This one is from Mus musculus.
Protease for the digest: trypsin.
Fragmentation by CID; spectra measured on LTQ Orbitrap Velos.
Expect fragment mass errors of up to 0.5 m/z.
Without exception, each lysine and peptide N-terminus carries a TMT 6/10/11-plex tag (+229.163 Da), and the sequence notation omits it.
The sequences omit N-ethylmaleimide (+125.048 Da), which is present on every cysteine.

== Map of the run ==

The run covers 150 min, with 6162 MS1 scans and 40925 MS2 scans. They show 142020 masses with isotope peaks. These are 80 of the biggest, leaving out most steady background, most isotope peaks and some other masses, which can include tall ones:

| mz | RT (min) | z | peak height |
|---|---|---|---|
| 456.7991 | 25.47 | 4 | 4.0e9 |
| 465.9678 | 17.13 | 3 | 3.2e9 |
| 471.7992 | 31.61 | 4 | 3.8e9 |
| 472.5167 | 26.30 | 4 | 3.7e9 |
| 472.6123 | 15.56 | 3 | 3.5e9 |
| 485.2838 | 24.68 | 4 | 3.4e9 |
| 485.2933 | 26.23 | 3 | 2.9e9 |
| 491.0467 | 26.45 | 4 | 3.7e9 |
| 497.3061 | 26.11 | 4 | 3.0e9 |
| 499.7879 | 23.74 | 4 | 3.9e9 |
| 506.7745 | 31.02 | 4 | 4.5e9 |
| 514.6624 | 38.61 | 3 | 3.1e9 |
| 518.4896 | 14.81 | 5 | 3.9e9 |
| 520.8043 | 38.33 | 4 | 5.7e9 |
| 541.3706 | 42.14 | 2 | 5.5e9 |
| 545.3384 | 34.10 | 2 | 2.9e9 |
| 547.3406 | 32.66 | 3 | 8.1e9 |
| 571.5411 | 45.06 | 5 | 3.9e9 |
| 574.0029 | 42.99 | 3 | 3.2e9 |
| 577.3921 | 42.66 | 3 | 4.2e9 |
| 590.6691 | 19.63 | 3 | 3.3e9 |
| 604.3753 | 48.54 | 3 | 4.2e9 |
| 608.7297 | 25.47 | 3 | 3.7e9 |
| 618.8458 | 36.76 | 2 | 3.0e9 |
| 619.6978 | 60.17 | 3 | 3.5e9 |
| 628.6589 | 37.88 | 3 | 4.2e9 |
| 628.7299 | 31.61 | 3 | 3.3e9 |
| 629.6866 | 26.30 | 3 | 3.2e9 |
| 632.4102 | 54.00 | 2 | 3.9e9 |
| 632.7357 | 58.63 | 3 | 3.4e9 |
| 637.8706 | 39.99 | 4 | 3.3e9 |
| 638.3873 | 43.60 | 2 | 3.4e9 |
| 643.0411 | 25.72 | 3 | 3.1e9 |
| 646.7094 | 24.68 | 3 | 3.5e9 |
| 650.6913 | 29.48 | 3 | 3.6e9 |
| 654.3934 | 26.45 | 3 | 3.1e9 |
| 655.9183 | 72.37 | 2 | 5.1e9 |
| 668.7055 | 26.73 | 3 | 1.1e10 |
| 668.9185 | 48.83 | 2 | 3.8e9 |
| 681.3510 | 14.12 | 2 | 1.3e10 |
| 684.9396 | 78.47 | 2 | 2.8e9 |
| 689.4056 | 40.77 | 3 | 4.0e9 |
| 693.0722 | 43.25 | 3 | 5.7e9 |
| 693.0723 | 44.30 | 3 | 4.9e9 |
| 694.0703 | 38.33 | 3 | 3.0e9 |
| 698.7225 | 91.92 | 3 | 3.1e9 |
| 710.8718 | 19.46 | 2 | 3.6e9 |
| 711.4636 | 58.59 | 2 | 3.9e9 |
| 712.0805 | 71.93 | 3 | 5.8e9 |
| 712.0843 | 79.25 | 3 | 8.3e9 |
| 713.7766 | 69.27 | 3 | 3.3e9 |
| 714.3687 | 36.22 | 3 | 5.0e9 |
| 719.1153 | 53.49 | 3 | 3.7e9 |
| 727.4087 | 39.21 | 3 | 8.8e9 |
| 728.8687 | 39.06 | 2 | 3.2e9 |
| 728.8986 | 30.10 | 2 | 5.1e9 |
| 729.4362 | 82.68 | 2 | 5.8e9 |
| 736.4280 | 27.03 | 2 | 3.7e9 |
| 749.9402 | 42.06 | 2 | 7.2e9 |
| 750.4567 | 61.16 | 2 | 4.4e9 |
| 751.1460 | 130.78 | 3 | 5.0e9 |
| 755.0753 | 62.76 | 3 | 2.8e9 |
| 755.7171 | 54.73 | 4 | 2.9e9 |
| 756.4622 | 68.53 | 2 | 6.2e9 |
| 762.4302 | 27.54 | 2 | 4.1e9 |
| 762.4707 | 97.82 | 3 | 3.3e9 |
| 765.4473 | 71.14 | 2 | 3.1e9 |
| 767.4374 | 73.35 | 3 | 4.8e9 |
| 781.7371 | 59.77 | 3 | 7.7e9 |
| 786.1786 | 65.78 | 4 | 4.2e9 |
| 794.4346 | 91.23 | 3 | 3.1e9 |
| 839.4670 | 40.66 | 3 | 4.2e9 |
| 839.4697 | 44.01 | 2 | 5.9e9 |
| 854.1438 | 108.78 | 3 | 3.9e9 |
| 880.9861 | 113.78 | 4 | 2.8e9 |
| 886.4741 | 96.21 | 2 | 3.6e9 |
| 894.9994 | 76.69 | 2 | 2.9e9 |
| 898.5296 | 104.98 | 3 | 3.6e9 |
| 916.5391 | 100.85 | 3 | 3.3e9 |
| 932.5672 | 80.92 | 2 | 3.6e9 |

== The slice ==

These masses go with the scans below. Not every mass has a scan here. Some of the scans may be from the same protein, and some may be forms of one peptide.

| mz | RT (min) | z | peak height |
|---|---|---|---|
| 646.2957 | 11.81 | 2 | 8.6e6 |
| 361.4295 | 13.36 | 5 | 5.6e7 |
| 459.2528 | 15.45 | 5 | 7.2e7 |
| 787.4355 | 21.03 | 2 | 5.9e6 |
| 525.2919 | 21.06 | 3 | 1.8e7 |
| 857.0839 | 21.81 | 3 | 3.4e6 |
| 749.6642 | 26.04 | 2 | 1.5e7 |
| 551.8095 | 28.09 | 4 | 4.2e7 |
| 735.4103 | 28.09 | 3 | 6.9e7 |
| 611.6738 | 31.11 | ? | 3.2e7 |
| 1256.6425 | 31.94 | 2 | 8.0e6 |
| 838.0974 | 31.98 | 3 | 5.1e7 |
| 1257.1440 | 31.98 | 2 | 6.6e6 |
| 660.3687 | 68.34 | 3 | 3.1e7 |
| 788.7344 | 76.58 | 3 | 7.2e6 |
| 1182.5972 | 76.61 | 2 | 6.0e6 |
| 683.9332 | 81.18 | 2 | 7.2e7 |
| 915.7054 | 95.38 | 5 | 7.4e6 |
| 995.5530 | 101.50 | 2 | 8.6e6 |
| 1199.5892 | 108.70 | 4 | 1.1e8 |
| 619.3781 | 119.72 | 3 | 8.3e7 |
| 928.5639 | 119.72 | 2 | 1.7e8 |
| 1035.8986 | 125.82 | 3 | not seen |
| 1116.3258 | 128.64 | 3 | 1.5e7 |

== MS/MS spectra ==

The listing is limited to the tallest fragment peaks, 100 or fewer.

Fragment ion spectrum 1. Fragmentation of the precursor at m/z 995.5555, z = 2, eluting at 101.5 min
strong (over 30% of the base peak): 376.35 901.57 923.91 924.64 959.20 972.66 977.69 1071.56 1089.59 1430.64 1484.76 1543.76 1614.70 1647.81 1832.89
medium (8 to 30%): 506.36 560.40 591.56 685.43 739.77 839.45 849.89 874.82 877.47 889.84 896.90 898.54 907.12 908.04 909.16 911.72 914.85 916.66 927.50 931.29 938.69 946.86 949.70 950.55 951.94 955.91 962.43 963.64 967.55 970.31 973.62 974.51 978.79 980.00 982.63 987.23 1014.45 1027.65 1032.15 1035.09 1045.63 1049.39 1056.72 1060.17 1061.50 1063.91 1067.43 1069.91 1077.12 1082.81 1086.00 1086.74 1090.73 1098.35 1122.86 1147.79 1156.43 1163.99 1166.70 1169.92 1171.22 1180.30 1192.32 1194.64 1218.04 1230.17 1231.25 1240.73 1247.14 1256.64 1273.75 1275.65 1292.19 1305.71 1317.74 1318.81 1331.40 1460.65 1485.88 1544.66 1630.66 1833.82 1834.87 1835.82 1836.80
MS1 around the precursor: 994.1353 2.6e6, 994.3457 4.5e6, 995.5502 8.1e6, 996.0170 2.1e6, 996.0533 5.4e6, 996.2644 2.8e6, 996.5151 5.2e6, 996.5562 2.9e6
Interpretation: IYCQNLCLLAK (confidence 99%)
Source protein: Histone acetyltransferase KAT6A (Kat6a, Q8BZ21) (or a close relative)
Peak identities:
m/z 901.57: y5
m/z 1647.81: y10
m/z 1484.76: y9
m/z 1430.64: b8
m/z 1089.59: b6
m/z 1543.76: b9
m/z 1614.70: b10
m/z 1071.56: b6-18
m/z 376.35: y1
m/z 1014.45: y6
m/z 1256.64: y8
m/z 506.36: b2
m/z 560.40: y3
m/z 1544.66: b9+i
m/z 1317.74: b7
m/z 1318.81: b7+i
m/z 1485.88: y9+i
m/z 1090.73: b6+i

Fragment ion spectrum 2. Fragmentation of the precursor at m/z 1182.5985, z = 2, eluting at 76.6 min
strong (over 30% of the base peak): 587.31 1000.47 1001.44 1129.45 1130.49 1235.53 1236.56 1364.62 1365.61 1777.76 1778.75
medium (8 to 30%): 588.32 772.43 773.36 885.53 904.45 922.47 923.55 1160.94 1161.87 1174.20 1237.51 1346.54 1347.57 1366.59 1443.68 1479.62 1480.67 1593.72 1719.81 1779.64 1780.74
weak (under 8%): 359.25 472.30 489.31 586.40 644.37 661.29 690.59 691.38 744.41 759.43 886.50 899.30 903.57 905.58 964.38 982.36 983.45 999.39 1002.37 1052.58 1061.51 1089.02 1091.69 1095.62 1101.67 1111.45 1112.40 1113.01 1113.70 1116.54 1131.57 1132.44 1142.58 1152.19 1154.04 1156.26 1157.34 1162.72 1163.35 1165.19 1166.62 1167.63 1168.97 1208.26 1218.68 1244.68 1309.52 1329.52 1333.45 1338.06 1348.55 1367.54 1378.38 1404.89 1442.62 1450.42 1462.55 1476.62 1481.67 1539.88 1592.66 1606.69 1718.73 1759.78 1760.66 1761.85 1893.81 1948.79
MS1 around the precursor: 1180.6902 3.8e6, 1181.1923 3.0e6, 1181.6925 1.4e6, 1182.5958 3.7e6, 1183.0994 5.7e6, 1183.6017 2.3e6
Interpretation: ELDGQLDEPSEYIQTLER (confidence 99%)
Source protein: Nuclear pore complex protein Nup98-Nup96 (Nup98, Q6PFD9)
Peak identities:
m/z 1000.47: b7
m/z 587.31: b3
m/z 1001.44: b7+i
m/z 1235.53: y10
m/z 1364.62: y11
m/z 1129.45: b8
m/z 1130.49: b8+i
m/z 1777.76: y15
m/z 588.32: b3+i
m/z 922.47: y7
m/z 772.43: b5
m/z 1347.57: y11-17
m/z 885.53: b6
m/z 1479.62: y12
m/z 904.45: y7-18
m/z 1346.54: y11-18
m/z 923.55: y7+i
m/z 773.36: b5+i
m/z 1592.66: y13
m/z 1111.45: b8-18
m/z 472.30: b2
m/z 359.25: b1
m/z 1442.62: b11
m/z 1348.55: y11-17+i
m/z 644.37: b4
m/z 759.43: y6
m/z 1462.55: y12-17
m/z 744.41: a5
m/z 886.50: b6+i
m/z 905.58: y7-18+i
m/z 1718.73: b13
m/z 1759.78: y15-18

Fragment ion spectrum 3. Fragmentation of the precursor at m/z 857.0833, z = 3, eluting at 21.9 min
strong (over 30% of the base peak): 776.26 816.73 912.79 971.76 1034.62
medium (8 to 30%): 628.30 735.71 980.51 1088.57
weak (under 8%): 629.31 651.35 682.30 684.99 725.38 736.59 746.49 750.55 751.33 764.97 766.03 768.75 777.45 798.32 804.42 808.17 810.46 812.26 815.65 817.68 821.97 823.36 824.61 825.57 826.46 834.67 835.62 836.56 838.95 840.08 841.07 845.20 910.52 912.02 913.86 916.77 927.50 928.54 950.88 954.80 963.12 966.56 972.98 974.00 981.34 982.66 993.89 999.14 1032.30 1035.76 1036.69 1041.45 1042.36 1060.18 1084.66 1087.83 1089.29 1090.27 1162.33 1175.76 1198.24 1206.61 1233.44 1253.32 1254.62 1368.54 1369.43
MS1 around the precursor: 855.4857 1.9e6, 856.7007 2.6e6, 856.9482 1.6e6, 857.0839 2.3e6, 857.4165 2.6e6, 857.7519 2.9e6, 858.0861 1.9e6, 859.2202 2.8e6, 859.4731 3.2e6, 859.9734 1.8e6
Interpretation: NHAVVCQGCHNAIDPEVQR (confidence 90%)
Source protein: Testin (Tes, P47226)
Peak identities:
m/z 971.76: b14^2
m/z 1088.57: b7-18
m/z 628.30: y5
m/z 629.31: y5+i
m/z 821.97: b11^2
m/z 1084.66: b16^2
m/z 1041.45: y9
m/z 1042.36: y9+i

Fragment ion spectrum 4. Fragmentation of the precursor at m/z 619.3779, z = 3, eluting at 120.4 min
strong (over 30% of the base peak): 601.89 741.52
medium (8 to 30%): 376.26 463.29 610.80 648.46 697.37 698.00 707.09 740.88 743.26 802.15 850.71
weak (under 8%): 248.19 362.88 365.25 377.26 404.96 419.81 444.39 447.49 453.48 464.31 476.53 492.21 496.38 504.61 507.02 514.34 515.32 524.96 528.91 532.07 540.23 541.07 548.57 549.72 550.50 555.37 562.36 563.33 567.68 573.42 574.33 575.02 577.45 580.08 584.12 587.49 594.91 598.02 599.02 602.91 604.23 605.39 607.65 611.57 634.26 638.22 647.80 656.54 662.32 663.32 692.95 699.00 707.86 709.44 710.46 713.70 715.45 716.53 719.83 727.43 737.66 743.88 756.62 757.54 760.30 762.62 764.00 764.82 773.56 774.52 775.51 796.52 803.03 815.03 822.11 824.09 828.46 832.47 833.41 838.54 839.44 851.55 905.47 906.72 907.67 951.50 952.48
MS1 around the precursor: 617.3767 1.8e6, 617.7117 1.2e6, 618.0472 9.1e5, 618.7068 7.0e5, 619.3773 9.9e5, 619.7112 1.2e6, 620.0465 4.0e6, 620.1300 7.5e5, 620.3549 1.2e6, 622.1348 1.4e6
Interpretation: APLVCLPVFVSK (confidence 90%)
Source protein: Ester hydrolase C11orf54 homolog (Q91V76)
Peak identities:
m/z 376.26: y1
m/z 463.29: y2
m/z 697.37: b10^2
m/z 740.88: b11^2
m/z 562.36: y3
m/z 951.50: b6
m/z 574.33: b8^2
m/z 464.31: y2+i
m/z 709.44: y4
m/z 377.26: y1+i
m/z 905.47: y6
m/z 838.54: b5
m/z 710.46: y4+i
m/z 839.44: b5+i

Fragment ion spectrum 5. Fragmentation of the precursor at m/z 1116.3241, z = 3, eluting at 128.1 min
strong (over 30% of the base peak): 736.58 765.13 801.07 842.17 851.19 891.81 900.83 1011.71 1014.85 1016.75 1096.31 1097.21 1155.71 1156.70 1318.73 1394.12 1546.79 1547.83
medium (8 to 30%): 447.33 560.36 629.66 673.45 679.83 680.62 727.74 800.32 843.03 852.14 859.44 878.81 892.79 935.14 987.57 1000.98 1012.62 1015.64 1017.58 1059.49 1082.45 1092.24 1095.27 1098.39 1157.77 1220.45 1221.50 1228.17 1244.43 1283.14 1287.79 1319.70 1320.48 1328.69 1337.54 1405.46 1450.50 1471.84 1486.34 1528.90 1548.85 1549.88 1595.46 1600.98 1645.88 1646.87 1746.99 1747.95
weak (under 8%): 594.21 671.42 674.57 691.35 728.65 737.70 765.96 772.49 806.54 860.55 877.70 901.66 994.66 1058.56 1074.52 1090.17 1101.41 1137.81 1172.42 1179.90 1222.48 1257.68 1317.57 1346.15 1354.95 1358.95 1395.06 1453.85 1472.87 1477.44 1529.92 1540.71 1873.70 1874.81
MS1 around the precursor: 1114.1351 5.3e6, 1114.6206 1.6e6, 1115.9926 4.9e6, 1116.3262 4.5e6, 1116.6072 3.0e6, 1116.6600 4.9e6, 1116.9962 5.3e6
Interpretation: unknown

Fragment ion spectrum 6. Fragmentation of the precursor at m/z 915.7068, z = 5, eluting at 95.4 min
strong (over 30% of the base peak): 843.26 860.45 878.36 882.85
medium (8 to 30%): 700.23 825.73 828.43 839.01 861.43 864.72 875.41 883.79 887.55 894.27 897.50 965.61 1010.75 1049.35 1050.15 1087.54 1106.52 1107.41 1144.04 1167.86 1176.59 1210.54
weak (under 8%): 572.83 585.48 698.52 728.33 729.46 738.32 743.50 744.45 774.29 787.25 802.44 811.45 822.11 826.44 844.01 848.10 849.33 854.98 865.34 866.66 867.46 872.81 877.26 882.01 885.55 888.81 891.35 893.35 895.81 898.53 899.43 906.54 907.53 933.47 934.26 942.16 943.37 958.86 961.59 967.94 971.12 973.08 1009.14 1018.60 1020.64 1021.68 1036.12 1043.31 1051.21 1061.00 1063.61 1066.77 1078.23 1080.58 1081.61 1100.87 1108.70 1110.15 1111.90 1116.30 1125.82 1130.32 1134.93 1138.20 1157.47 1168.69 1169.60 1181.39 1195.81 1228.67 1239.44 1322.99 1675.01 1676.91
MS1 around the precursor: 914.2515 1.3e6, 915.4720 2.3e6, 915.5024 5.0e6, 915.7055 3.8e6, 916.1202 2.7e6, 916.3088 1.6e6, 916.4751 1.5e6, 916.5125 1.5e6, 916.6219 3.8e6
Interpretation: unassigned

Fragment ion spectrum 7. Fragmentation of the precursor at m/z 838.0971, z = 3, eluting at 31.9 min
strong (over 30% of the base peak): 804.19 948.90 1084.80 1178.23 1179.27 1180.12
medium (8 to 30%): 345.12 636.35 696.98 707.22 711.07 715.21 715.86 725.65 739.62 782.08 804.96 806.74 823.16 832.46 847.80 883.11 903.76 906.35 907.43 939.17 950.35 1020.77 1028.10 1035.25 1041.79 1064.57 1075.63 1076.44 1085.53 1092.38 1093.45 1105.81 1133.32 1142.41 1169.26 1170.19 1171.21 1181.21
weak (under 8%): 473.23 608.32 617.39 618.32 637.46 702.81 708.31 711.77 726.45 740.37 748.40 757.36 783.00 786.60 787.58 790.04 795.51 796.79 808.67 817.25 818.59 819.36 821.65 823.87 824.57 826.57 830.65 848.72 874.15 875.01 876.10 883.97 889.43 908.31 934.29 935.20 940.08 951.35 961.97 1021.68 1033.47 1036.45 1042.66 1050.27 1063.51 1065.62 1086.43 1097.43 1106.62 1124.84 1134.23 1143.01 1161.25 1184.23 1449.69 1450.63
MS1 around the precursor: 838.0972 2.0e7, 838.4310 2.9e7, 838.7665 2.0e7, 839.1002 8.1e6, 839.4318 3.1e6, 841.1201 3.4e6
Interpretation: DQYAENLKGESAMWQQR (confidence 99%)
Source protein: Golgin subfamily A member 2 (Golga2, Q921M4)
Peak identities:
m/z 948.90: b13^2
m/z 1084.80: y16^2
m/z 804.19: b10^2
m/z 711.07: b8^2
m/z 883.11: b12^2
m/z 906.35: y7
m/z 1092.38: y9
m/z 636.35: b3
m/z 1093.45: y9+i
m/z 725.65: y10^2
m/z 1105.81: b15^2
m/z 1041.79: b14^2
m/z 345.12: b1
m/z 903.76: y13^2
m/z 950.35: b6
m/z 939.17: y14^2
m/z 1020.77: y15^2
m/z 782.08: y11^2
m/z 1075.63: y16-18^2
m/z 847.80: b11^2
m/z 907.43: y7+i
m/z 707.22: b4
m/z 739.62: b9^2
m/z 1063.51: b7
m/z 748.40: y5
m/z 473.23: b2
m/z 617.39: y4
m/z 951.35: b6+i
m/z 608.32: a3
m/z 637.46: b3+i
m/z 1449.69: y10

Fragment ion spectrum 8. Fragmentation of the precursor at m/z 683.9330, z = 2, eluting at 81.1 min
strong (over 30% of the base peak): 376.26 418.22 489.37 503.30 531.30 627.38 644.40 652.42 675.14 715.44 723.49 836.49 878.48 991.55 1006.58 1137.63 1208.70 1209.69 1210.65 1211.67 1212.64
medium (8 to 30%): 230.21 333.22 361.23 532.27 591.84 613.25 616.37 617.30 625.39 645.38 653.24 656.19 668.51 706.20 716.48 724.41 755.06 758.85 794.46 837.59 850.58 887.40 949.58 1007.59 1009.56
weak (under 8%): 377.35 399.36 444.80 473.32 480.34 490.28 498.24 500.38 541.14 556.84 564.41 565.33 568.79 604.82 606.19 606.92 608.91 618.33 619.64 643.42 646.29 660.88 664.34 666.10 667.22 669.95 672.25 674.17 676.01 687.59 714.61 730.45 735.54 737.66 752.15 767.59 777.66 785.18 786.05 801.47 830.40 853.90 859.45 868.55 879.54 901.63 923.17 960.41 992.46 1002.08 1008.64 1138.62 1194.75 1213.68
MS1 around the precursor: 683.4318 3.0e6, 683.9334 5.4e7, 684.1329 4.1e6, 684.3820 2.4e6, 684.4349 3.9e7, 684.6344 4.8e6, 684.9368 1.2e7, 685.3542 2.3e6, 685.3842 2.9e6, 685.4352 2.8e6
Interpretation: MGLLAYLK (confidence 99%)
Source protein: 1-acyl-sn-glycerol-3-phosphate acyltransferase gamma (Agpat3, Q9D517)
Peak identities:
m/z 723.49: y4
m/z 644.40: b4
m/z 836.49: y5
m/z 531.30: b3
m/z 652.42: y3
m/z 715.44: b5
m/z 1006.58: y7
m/z 878.48: b6
m/z 489.37: y2
m/z 376.26: y1
m/z 991.55: b7
m/z 418.22: b2
m/z 503.30: a3
m/z 675.14: p-18^2
m/z 361.23: b1
m/z 949.58: y6
m/z 616.37: a4
m/z 333.22: a1
m/z 837.59: y5+i
m/z 653.24: y3+i
m/z 724.41: y4+i
m/z 645.38: b4+i
m/z 716.48: b5+i
m/z 1007.59: y7+i
m/z 532.27: b3+i
m/z 992.46: b7+i
m/z 879.54: b6+i
m/z 490.28: y2+i
m/z 377.35: y1+i

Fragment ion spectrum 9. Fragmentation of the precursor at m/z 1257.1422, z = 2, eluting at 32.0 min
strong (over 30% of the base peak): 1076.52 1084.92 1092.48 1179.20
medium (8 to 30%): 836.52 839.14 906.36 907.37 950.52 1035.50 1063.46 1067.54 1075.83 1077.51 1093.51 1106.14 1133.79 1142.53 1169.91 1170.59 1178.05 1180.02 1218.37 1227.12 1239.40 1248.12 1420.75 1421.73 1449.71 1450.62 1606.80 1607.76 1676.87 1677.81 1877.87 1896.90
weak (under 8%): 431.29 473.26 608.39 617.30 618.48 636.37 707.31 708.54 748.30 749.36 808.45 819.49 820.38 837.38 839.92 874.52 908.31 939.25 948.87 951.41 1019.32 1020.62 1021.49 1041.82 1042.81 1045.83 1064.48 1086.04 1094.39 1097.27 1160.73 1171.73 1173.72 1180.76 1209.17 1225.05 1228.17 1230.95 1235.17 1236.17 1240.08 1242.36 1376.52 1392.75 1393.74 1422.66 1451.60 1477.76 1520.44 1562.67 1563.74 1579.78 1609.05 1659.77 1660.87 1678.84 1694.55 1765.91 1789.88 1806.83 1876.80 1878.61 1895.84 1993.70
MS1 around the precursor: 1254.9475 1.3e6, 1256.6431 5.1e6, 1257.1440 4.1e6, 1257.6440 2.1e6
Against scan 7, this peptide measures about 1.00 Da heavier. Recurring here: scan 7's b4, b15^2, y4, y5, y7, y9, y10 and y16^2.
Interpretation: DQYAEN(+0.98)LKGESAMWQQR (confidence 75%) / DQYAENLKGESAMWQQR via the M+1 peak (confidence 10%)
Source protein: Golgin subfamily A member 2 (Golga2, Q921M4)
Peak identities (best match):
m/z 1084.92: y16^2
m/z 1076.52: y16-18^2
m/z 1092.48: y9
m/z 906.36: y7
m/z 1421.73: b8
m/z 1093.51: y9+i
m/z 1677.81: y12
m/z 1607.76: b10
m/z 1248.12: p-18^2
m/z 1676.87: b11-18
m/z 1877.87: y14
m/z 1449.71: y10
m/z 836.52: b5
m/z 1035.50: y8
m/z 1106.14: b15^2
m/z 1896.90: b13
m/z 1806.83: y13
m/z 707.31: b4
m/z 951.41: b6
m/z 748.30: y5
m/z 636.37: b3
m/z 1064.48: b7
m/z 1393.74: a8
m/z 1765.91: b12
m/z 837.38: b5+i
m/z 608.39: a3
m/z 617.30: y4
m/z 431.29: y3
m/z 473.26: b2
m/z 749.36: y5+i
m/z 808.45: a5
m/z 1789.88: y13-17
m/z 1579.78: a10
m/z 1422.66: b8+i
m/z 1659.77: y12-18
m/z 1678.84: y12+i

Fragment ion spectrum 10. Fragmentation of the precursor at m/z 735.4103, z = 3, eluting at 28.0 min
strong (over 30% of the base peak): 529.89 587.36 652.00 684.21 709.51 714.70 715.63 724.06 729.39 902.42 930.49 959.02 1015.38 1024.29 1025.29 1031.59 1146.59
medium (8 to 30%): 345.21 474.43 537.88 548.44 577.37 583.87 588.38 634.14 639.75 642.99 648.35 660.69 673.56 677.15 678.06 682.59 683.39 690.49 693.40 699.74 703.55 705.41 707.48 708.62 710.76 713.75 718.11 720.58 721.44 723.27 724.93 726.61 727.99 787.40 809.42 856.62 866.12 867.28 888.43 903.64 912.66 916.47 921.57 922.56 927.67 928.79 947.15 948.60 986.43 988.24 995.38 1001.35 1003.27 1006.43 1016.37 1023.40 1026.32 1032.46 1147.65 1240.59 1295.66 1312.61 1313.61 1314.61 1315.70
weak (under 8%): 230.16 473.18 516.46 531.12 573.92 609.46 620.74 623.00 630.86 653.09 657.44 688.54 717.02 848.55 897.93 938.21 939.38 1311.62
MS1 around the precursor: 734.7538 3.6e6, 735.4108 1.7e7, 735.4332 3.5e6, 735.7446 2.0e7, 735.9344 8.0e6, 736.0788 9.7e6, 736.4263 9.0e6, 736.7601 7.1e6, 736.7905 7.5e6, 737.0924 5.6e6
Interpretation: KWEEDRDTVIEGLR (confidence 99%)
Source protein: 1-acyl-sn-glycerol-3-phosphate acyltransferase gamma (Agpat3, Q9D517)
Peak identities:
m/z 930.49: b11^2
m/z 529.89: y9^2
m/z 1015.38: b13^2
m/z 709.51: b7^2
m/z 959.02: b12^2
m/z 652.00: y11^2 or b6^2
m/z 1146.59: b5
m/z 902.42: y8
m/z 1031.59: b4
m/z 729.39: p-18^3
m/z 787.40: y7
m/z 345.21: y3
m/z 809.42: b9^2 or y13^2
m/z 1147.65: b5+i
m/z 921.57: b11-18^2
m/z 866.12: b10^2
m/z 1032.46: b4+i
m/z 573.92: b5^2
m/z 516.46: b4^2
m/z 620.74: b11^3

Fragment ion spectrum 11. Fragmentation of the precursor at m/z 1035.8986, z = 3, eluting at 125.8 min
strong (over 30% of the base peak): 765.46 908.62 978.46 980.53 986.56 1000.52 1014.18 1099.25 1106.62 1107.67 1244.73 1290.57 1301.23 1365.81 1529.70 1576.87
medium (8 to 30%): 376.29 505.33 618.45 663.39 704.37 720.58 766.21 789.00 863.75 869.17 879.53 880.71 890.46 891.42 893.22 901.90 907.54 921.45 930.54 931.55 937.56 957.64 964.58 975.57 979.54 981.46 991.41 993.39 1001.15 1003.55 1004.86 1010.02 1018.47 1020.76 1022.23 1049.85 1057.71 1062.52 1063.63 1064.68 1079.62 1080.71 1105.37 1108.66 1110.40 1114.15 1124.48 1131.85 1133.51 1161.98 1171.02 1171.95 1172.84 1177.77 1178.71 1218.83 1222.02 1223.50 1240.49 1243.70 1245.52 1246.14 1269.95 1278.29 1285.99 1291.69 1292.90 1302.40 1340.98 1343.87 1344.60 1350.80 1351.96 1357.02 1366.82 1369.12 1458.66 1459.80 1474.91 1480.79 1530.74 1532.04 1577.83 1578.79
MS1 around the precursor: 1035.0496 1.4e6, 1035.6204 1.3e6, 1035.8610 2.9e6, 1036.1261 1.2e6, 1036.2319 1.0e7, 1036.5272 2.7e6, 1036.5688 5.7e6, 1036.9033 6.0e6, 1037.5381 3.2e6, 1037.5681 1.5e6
Interpretation: SGTSTPFAQPSPAAPGMLVVTNFLEK (confidence 99%)
Source protein: ATPase family gene 2 protein homolog A (Afg2a, Q3UMC0)
Peak identities:
m/z 1106.62: b9
m/z 1244.73: b23^2
m/z 1529.70: b14
m/z 1000.52: y17^2
m/z 1107.67: b9+i
m/z 978.46: b8
m/z 1014.18: b19^2
m/z 1301.23: b24^2
m/z 980.53: y6
m/z 908.62: y15^2
m/z 1365.81: b25^2
m/z 1290.57: b11
m/z 1576.87: y12
m/z 765.46: y4
m/z 1114.15: b21^2
m/z 879.53: y5
m/z 964.58: b18^2
m/z 1079.62: y7
m/z 1577.83: y12+i
m/z 1530.74: b14+i
m/z 618.45: y3
m/z 505.33: y2
m/z 880.71: y5+i
m/z 663.39: b5
m/z 981.46: y6+i
m/z 907.54: b7
m/z 979.54: b8+i
m/z 1171.02: b22^2
m/z 1178.71: y8
m/z 1080.71: y7+i
m/z 376.29: y1
m/z 1458.66: b13

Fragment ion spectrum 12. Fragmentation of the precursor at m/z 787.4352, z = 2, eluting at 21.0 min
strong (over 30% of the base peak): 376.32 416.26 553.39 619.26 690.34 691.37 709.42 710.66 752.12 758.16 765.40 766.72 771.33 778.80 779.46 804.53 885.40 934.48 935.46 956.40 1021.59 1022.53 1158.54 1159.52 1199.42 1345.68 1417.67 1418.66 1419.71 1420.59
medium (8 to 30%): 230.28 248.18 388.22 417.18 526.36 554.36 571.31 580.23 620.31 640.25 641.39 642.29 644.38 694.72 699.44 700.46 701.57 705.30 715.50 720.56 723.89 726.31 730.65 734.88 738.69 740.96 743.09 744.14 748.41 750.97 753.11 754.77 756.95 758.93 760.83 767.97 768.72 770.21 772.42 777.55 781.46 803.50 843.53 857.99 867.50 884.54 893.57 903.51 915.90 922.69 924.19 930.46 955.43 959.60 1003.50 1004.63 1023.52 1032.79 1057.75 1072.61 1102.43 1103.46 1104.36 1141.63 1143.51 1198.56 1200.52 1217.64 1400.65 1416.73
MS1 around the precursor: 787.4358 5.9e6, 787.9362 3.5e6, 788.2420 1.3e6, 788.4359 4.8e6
Interpretation: WHSMLANEK (confidence 99%)
Source protein: SPRY domain-containing protein 4 (Spryd4, Q91WK1)
Peak identities:
m/z 778.80: p-18^2
m/z 416.26: b1
m/z 690.34: y4
m/z 1021.59: y7
m/z 1158.54: y8
m/z 376.32: y1
m/z 619.26: y3
m/z 771.33: b4
m/z 553.39: b2
m/z 934.48: y6
m/z 691.37: y4+i
m/z 803.50: y5
m/z 640.25: b3
m/z 417.18: b1+i
m/z 620.31: y3+i
m/z 884.54: b5
m/z 388.22: a1
m/z 955.43: b6
m/z 1198.56: b8
m/z 1003.50: y7-18

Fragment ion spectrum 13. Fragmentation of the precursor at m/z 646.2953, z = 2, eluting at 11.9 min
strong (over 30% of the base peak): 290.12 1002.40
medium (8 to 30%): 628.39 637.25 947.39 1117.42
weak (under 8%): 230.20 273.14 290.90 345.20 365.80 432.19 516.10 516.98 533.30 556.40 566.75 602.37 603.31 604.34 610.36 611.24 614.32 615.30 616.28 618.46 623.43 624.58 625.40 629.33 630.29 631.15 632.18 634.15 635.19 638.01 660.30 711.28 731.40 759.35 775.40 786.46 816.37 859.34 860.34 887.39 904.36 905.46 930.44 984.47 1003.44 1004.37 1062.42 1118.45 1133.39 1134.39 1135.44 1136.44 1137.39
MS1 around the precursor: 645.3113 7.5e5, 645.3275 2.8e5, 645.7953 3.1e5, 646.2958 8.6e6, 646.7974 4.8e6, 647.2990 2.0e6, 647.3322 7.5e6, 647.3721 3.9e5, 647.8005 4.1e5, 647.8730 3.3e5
Interpretation: DSCVGADDR (confidence 99%)
Source protein: SPRY domain-containing protein 4 (Spryd4, Q91WK1)
Peak identities:
m/z 1002.40: b7
m/z 290.12: y2
m/z 1117.42: b8
m/z 637.25: p-18^2
m/z 947.39: y8
m/z 759.35: b4
m/z 887.39: b6
m/z 345.20: b1
m/z 516.10: y5-17
m/z 1003.44: b7+i
m/z 816.37: b5
m/z 660.30: b3
m/z 273.14: y2-17
m/z 731.40: a4
m/z 516.98: y5-17+i
m/z 1118.45: b8+i

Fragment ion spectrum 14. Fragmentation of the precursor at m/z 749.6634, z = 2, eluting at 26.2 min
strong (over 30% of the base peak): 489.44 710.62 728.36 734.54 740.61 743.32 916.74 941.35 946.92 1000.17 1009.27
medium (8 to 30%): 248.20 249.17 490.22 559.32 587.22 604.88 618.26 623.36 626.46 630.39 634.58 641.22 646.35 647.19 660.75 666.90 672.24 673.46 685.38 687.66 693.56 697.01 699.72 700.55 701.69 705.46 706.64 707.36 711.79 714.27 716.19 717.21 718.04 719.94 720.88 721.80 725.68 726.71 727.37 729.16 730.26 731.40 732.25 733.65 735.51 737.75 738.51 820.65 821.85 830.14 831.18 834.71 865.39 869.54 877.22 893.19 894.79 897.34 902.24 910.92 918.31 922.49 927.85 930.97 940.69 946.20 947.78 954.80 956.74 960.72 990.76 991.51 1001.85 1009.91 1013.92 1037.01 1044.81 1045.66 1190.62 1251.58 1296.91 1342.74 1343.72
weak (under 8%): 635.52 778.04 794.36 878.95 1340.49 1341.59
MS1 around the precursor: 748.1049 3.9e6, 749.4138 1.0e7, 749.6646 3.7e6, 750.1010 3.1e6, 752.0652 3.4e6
Interpretation: unidentified

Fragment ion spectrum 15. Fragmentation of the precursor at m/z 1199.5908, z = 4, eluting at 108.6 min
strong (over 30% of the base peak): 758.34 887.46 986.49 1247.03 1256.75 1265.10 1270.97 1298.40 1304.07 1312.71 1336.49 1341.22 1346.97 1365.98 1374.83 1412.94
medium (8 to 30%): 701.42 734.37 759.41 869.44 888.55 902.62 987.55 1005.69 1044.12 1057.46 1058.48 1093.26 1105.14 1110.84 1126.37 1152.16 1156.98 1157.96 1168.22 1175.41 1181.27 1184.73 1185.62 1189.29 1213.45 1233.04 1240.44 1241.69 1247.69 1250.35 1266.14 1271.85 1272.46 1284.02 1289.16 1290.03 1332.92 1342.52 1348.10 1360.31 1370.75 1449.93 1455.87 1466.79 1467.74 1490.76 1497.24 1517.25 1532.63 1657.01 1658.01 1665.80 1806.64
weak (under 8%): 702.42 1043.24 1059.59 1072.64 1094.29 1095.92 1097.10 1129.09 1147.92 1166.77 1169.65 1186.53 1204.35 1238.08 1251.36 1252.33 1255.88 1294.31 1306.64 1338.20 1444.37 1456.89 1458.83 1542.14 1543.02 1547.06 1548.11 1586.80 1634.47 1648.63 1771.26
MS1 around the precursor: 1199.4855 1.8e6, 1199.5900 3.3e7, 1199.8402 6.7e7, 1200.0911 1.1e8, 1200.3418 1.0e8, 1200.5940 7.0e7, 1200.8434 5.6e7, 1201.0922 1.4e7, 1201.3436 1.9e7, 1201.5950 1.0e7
Interpretation: no peptide assigned

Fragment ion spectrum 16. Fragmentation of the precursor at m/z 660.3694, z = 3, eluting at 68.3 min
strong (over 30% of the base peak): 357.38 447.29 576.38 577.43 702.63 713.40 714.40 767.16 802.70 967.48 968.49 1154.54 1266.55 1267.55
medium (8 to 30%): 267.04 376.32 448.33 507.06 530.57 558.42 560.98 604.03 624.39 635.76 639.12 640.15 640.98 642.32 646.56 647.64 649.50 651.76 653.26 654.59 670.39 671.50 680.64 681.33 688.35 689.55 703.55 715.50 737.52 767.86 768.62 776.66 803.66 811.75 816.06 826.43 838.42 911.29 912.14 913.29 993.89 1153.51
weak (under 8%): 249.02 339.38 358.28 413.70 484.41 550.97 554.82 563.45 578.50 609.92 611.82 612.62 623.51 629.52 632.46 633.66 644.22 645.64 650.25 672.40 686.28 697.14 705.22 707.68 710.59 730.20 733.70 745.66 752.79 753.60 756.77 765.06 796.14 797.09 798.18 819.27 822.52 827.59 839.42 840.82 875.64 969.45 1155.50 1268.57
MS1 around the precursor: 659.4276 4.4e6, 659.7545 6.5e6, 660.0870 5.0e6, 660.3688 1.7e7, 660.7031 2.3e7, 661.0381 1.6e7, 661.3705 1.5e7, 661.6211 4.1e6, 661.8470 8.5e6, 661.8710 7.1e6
Interpretation: LCVPAEWIHEAK (confidence 99%)
Source protein: Nuclear pore complex protein Nup98-Nup96 (Nup98, Q6PFD9)
Peak identities:
m/z 767.16: b10^2
m/z 447.29: y2
m/z 713.40: y4
m/z 357.38: y4^2
m/z 576.38: y3
m/z 702.63: b9^2
m/z 967.48: b6
m/z 1266.55: b8
m/z 714.40: y4+i
m/z 802.70: b11^2
m/z 1153.51: b7
m/z 448.33: y2+i
m/z 507.06: y6^2
m/z 376.32: y1
m/z 654.59: p-18^3
m/z 670.39: b3
m/z 642.32: a3
m/z 558.42: y3-18
m/z 838.42: b5
m/z 826.43: y5
m/z 484.41: b6^2

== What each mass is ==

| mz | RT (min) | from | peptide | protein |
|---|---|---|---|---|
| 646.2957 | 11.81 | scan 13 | DSCVGADDR | Spryd4 |
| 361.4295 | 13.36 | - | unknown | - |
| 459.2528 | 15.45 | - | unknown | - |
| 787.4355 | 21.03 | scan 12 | WHSMLANEK | Spryd4 |
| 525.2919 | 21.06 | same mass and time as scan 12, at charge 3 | WHSMLANEK | Spryd4 |
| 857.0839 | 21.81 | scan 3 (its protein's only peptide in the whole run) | NHAVVCQGCHNAIDPEVQR | Tes (rests on one peptide) |
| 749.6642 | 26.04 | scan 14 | unknown | - |
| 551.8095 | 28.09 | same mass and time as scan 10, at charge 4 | KWEEDRDTVIEGLR | Agpat3 |
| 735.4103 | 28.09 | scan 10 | KWEEDRDTVIEGLR | Agpat3 |
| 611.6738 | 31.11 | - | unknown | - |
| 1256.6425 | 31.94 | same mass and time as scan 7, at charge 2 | DQYAENLKGESAMWQQR | Golga2 |
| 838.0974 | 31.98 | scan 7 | DQYAENLKGESAMWQQR | Golga2 |
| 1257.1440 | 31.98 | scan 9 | DQYAEN(+0.98)LKGESAMWQQR (uncertain) | Golga2 |
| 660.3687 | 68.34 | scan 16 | LCVPAEWIHEAK | Nup98 |
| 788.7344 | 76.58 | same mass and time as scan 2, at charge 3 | ELDGQLDEPSEYIQTLER | Nup98 |
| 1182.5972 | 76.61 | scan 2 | ELDGQLDEPSEYIQTLER | Nup98 |
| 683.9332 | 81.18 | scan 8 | MGLLAYLK | Agpat3 |
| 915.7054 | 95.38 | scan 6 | unknown | - |
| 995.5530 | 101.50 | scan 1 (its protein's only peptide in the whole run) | IYCQNLCLLAK | Kat6a (or a close relative) (rests on one peptide) |
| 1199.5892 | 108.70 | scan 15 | unknown | - |
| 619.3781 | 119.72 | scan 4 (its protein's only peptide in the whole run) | APLVCLPVFVSK | Ester hydrolase C11orf54 homolog (Q91V76) (rests on one peptide) |
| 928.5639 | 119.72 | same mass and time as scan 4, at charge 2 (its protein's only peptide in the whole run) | APLVCLPVFVSK | Ester hydrolase C11orf54 homolog (Q91V76) (rests on one peptide) |
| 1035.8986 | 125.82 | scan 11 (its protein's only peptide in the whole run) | SGTSTPFAQPSPAAPGMLVVTNFLEK | Afg2a (rests on one peptide) |
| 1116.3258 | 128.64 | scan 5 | unknown | - |

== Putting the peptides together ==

- Scans 2 and 16: 2 peptides of Nuclear pore complex protein Nup98-Nup96 (Nup98, Q6PFD9). These scans cover residues 1284-1301 and 1608-1619 of its 1816 residues.
- Scans 8 and 10: 2 peptides of 1-acyl-sn-glycerol-3-phosphate acyltransferase gamma (Agpat3, Q9D517). These scans cover residues 1-8 and 147-160 of its 376 residues.
- Scans 12 and 13: 2 peptides of SPRY domain-containing protein 4 (Spryd4, Q91WK1). These scans cover residues 112-120 and 131-139 of its 207 residues.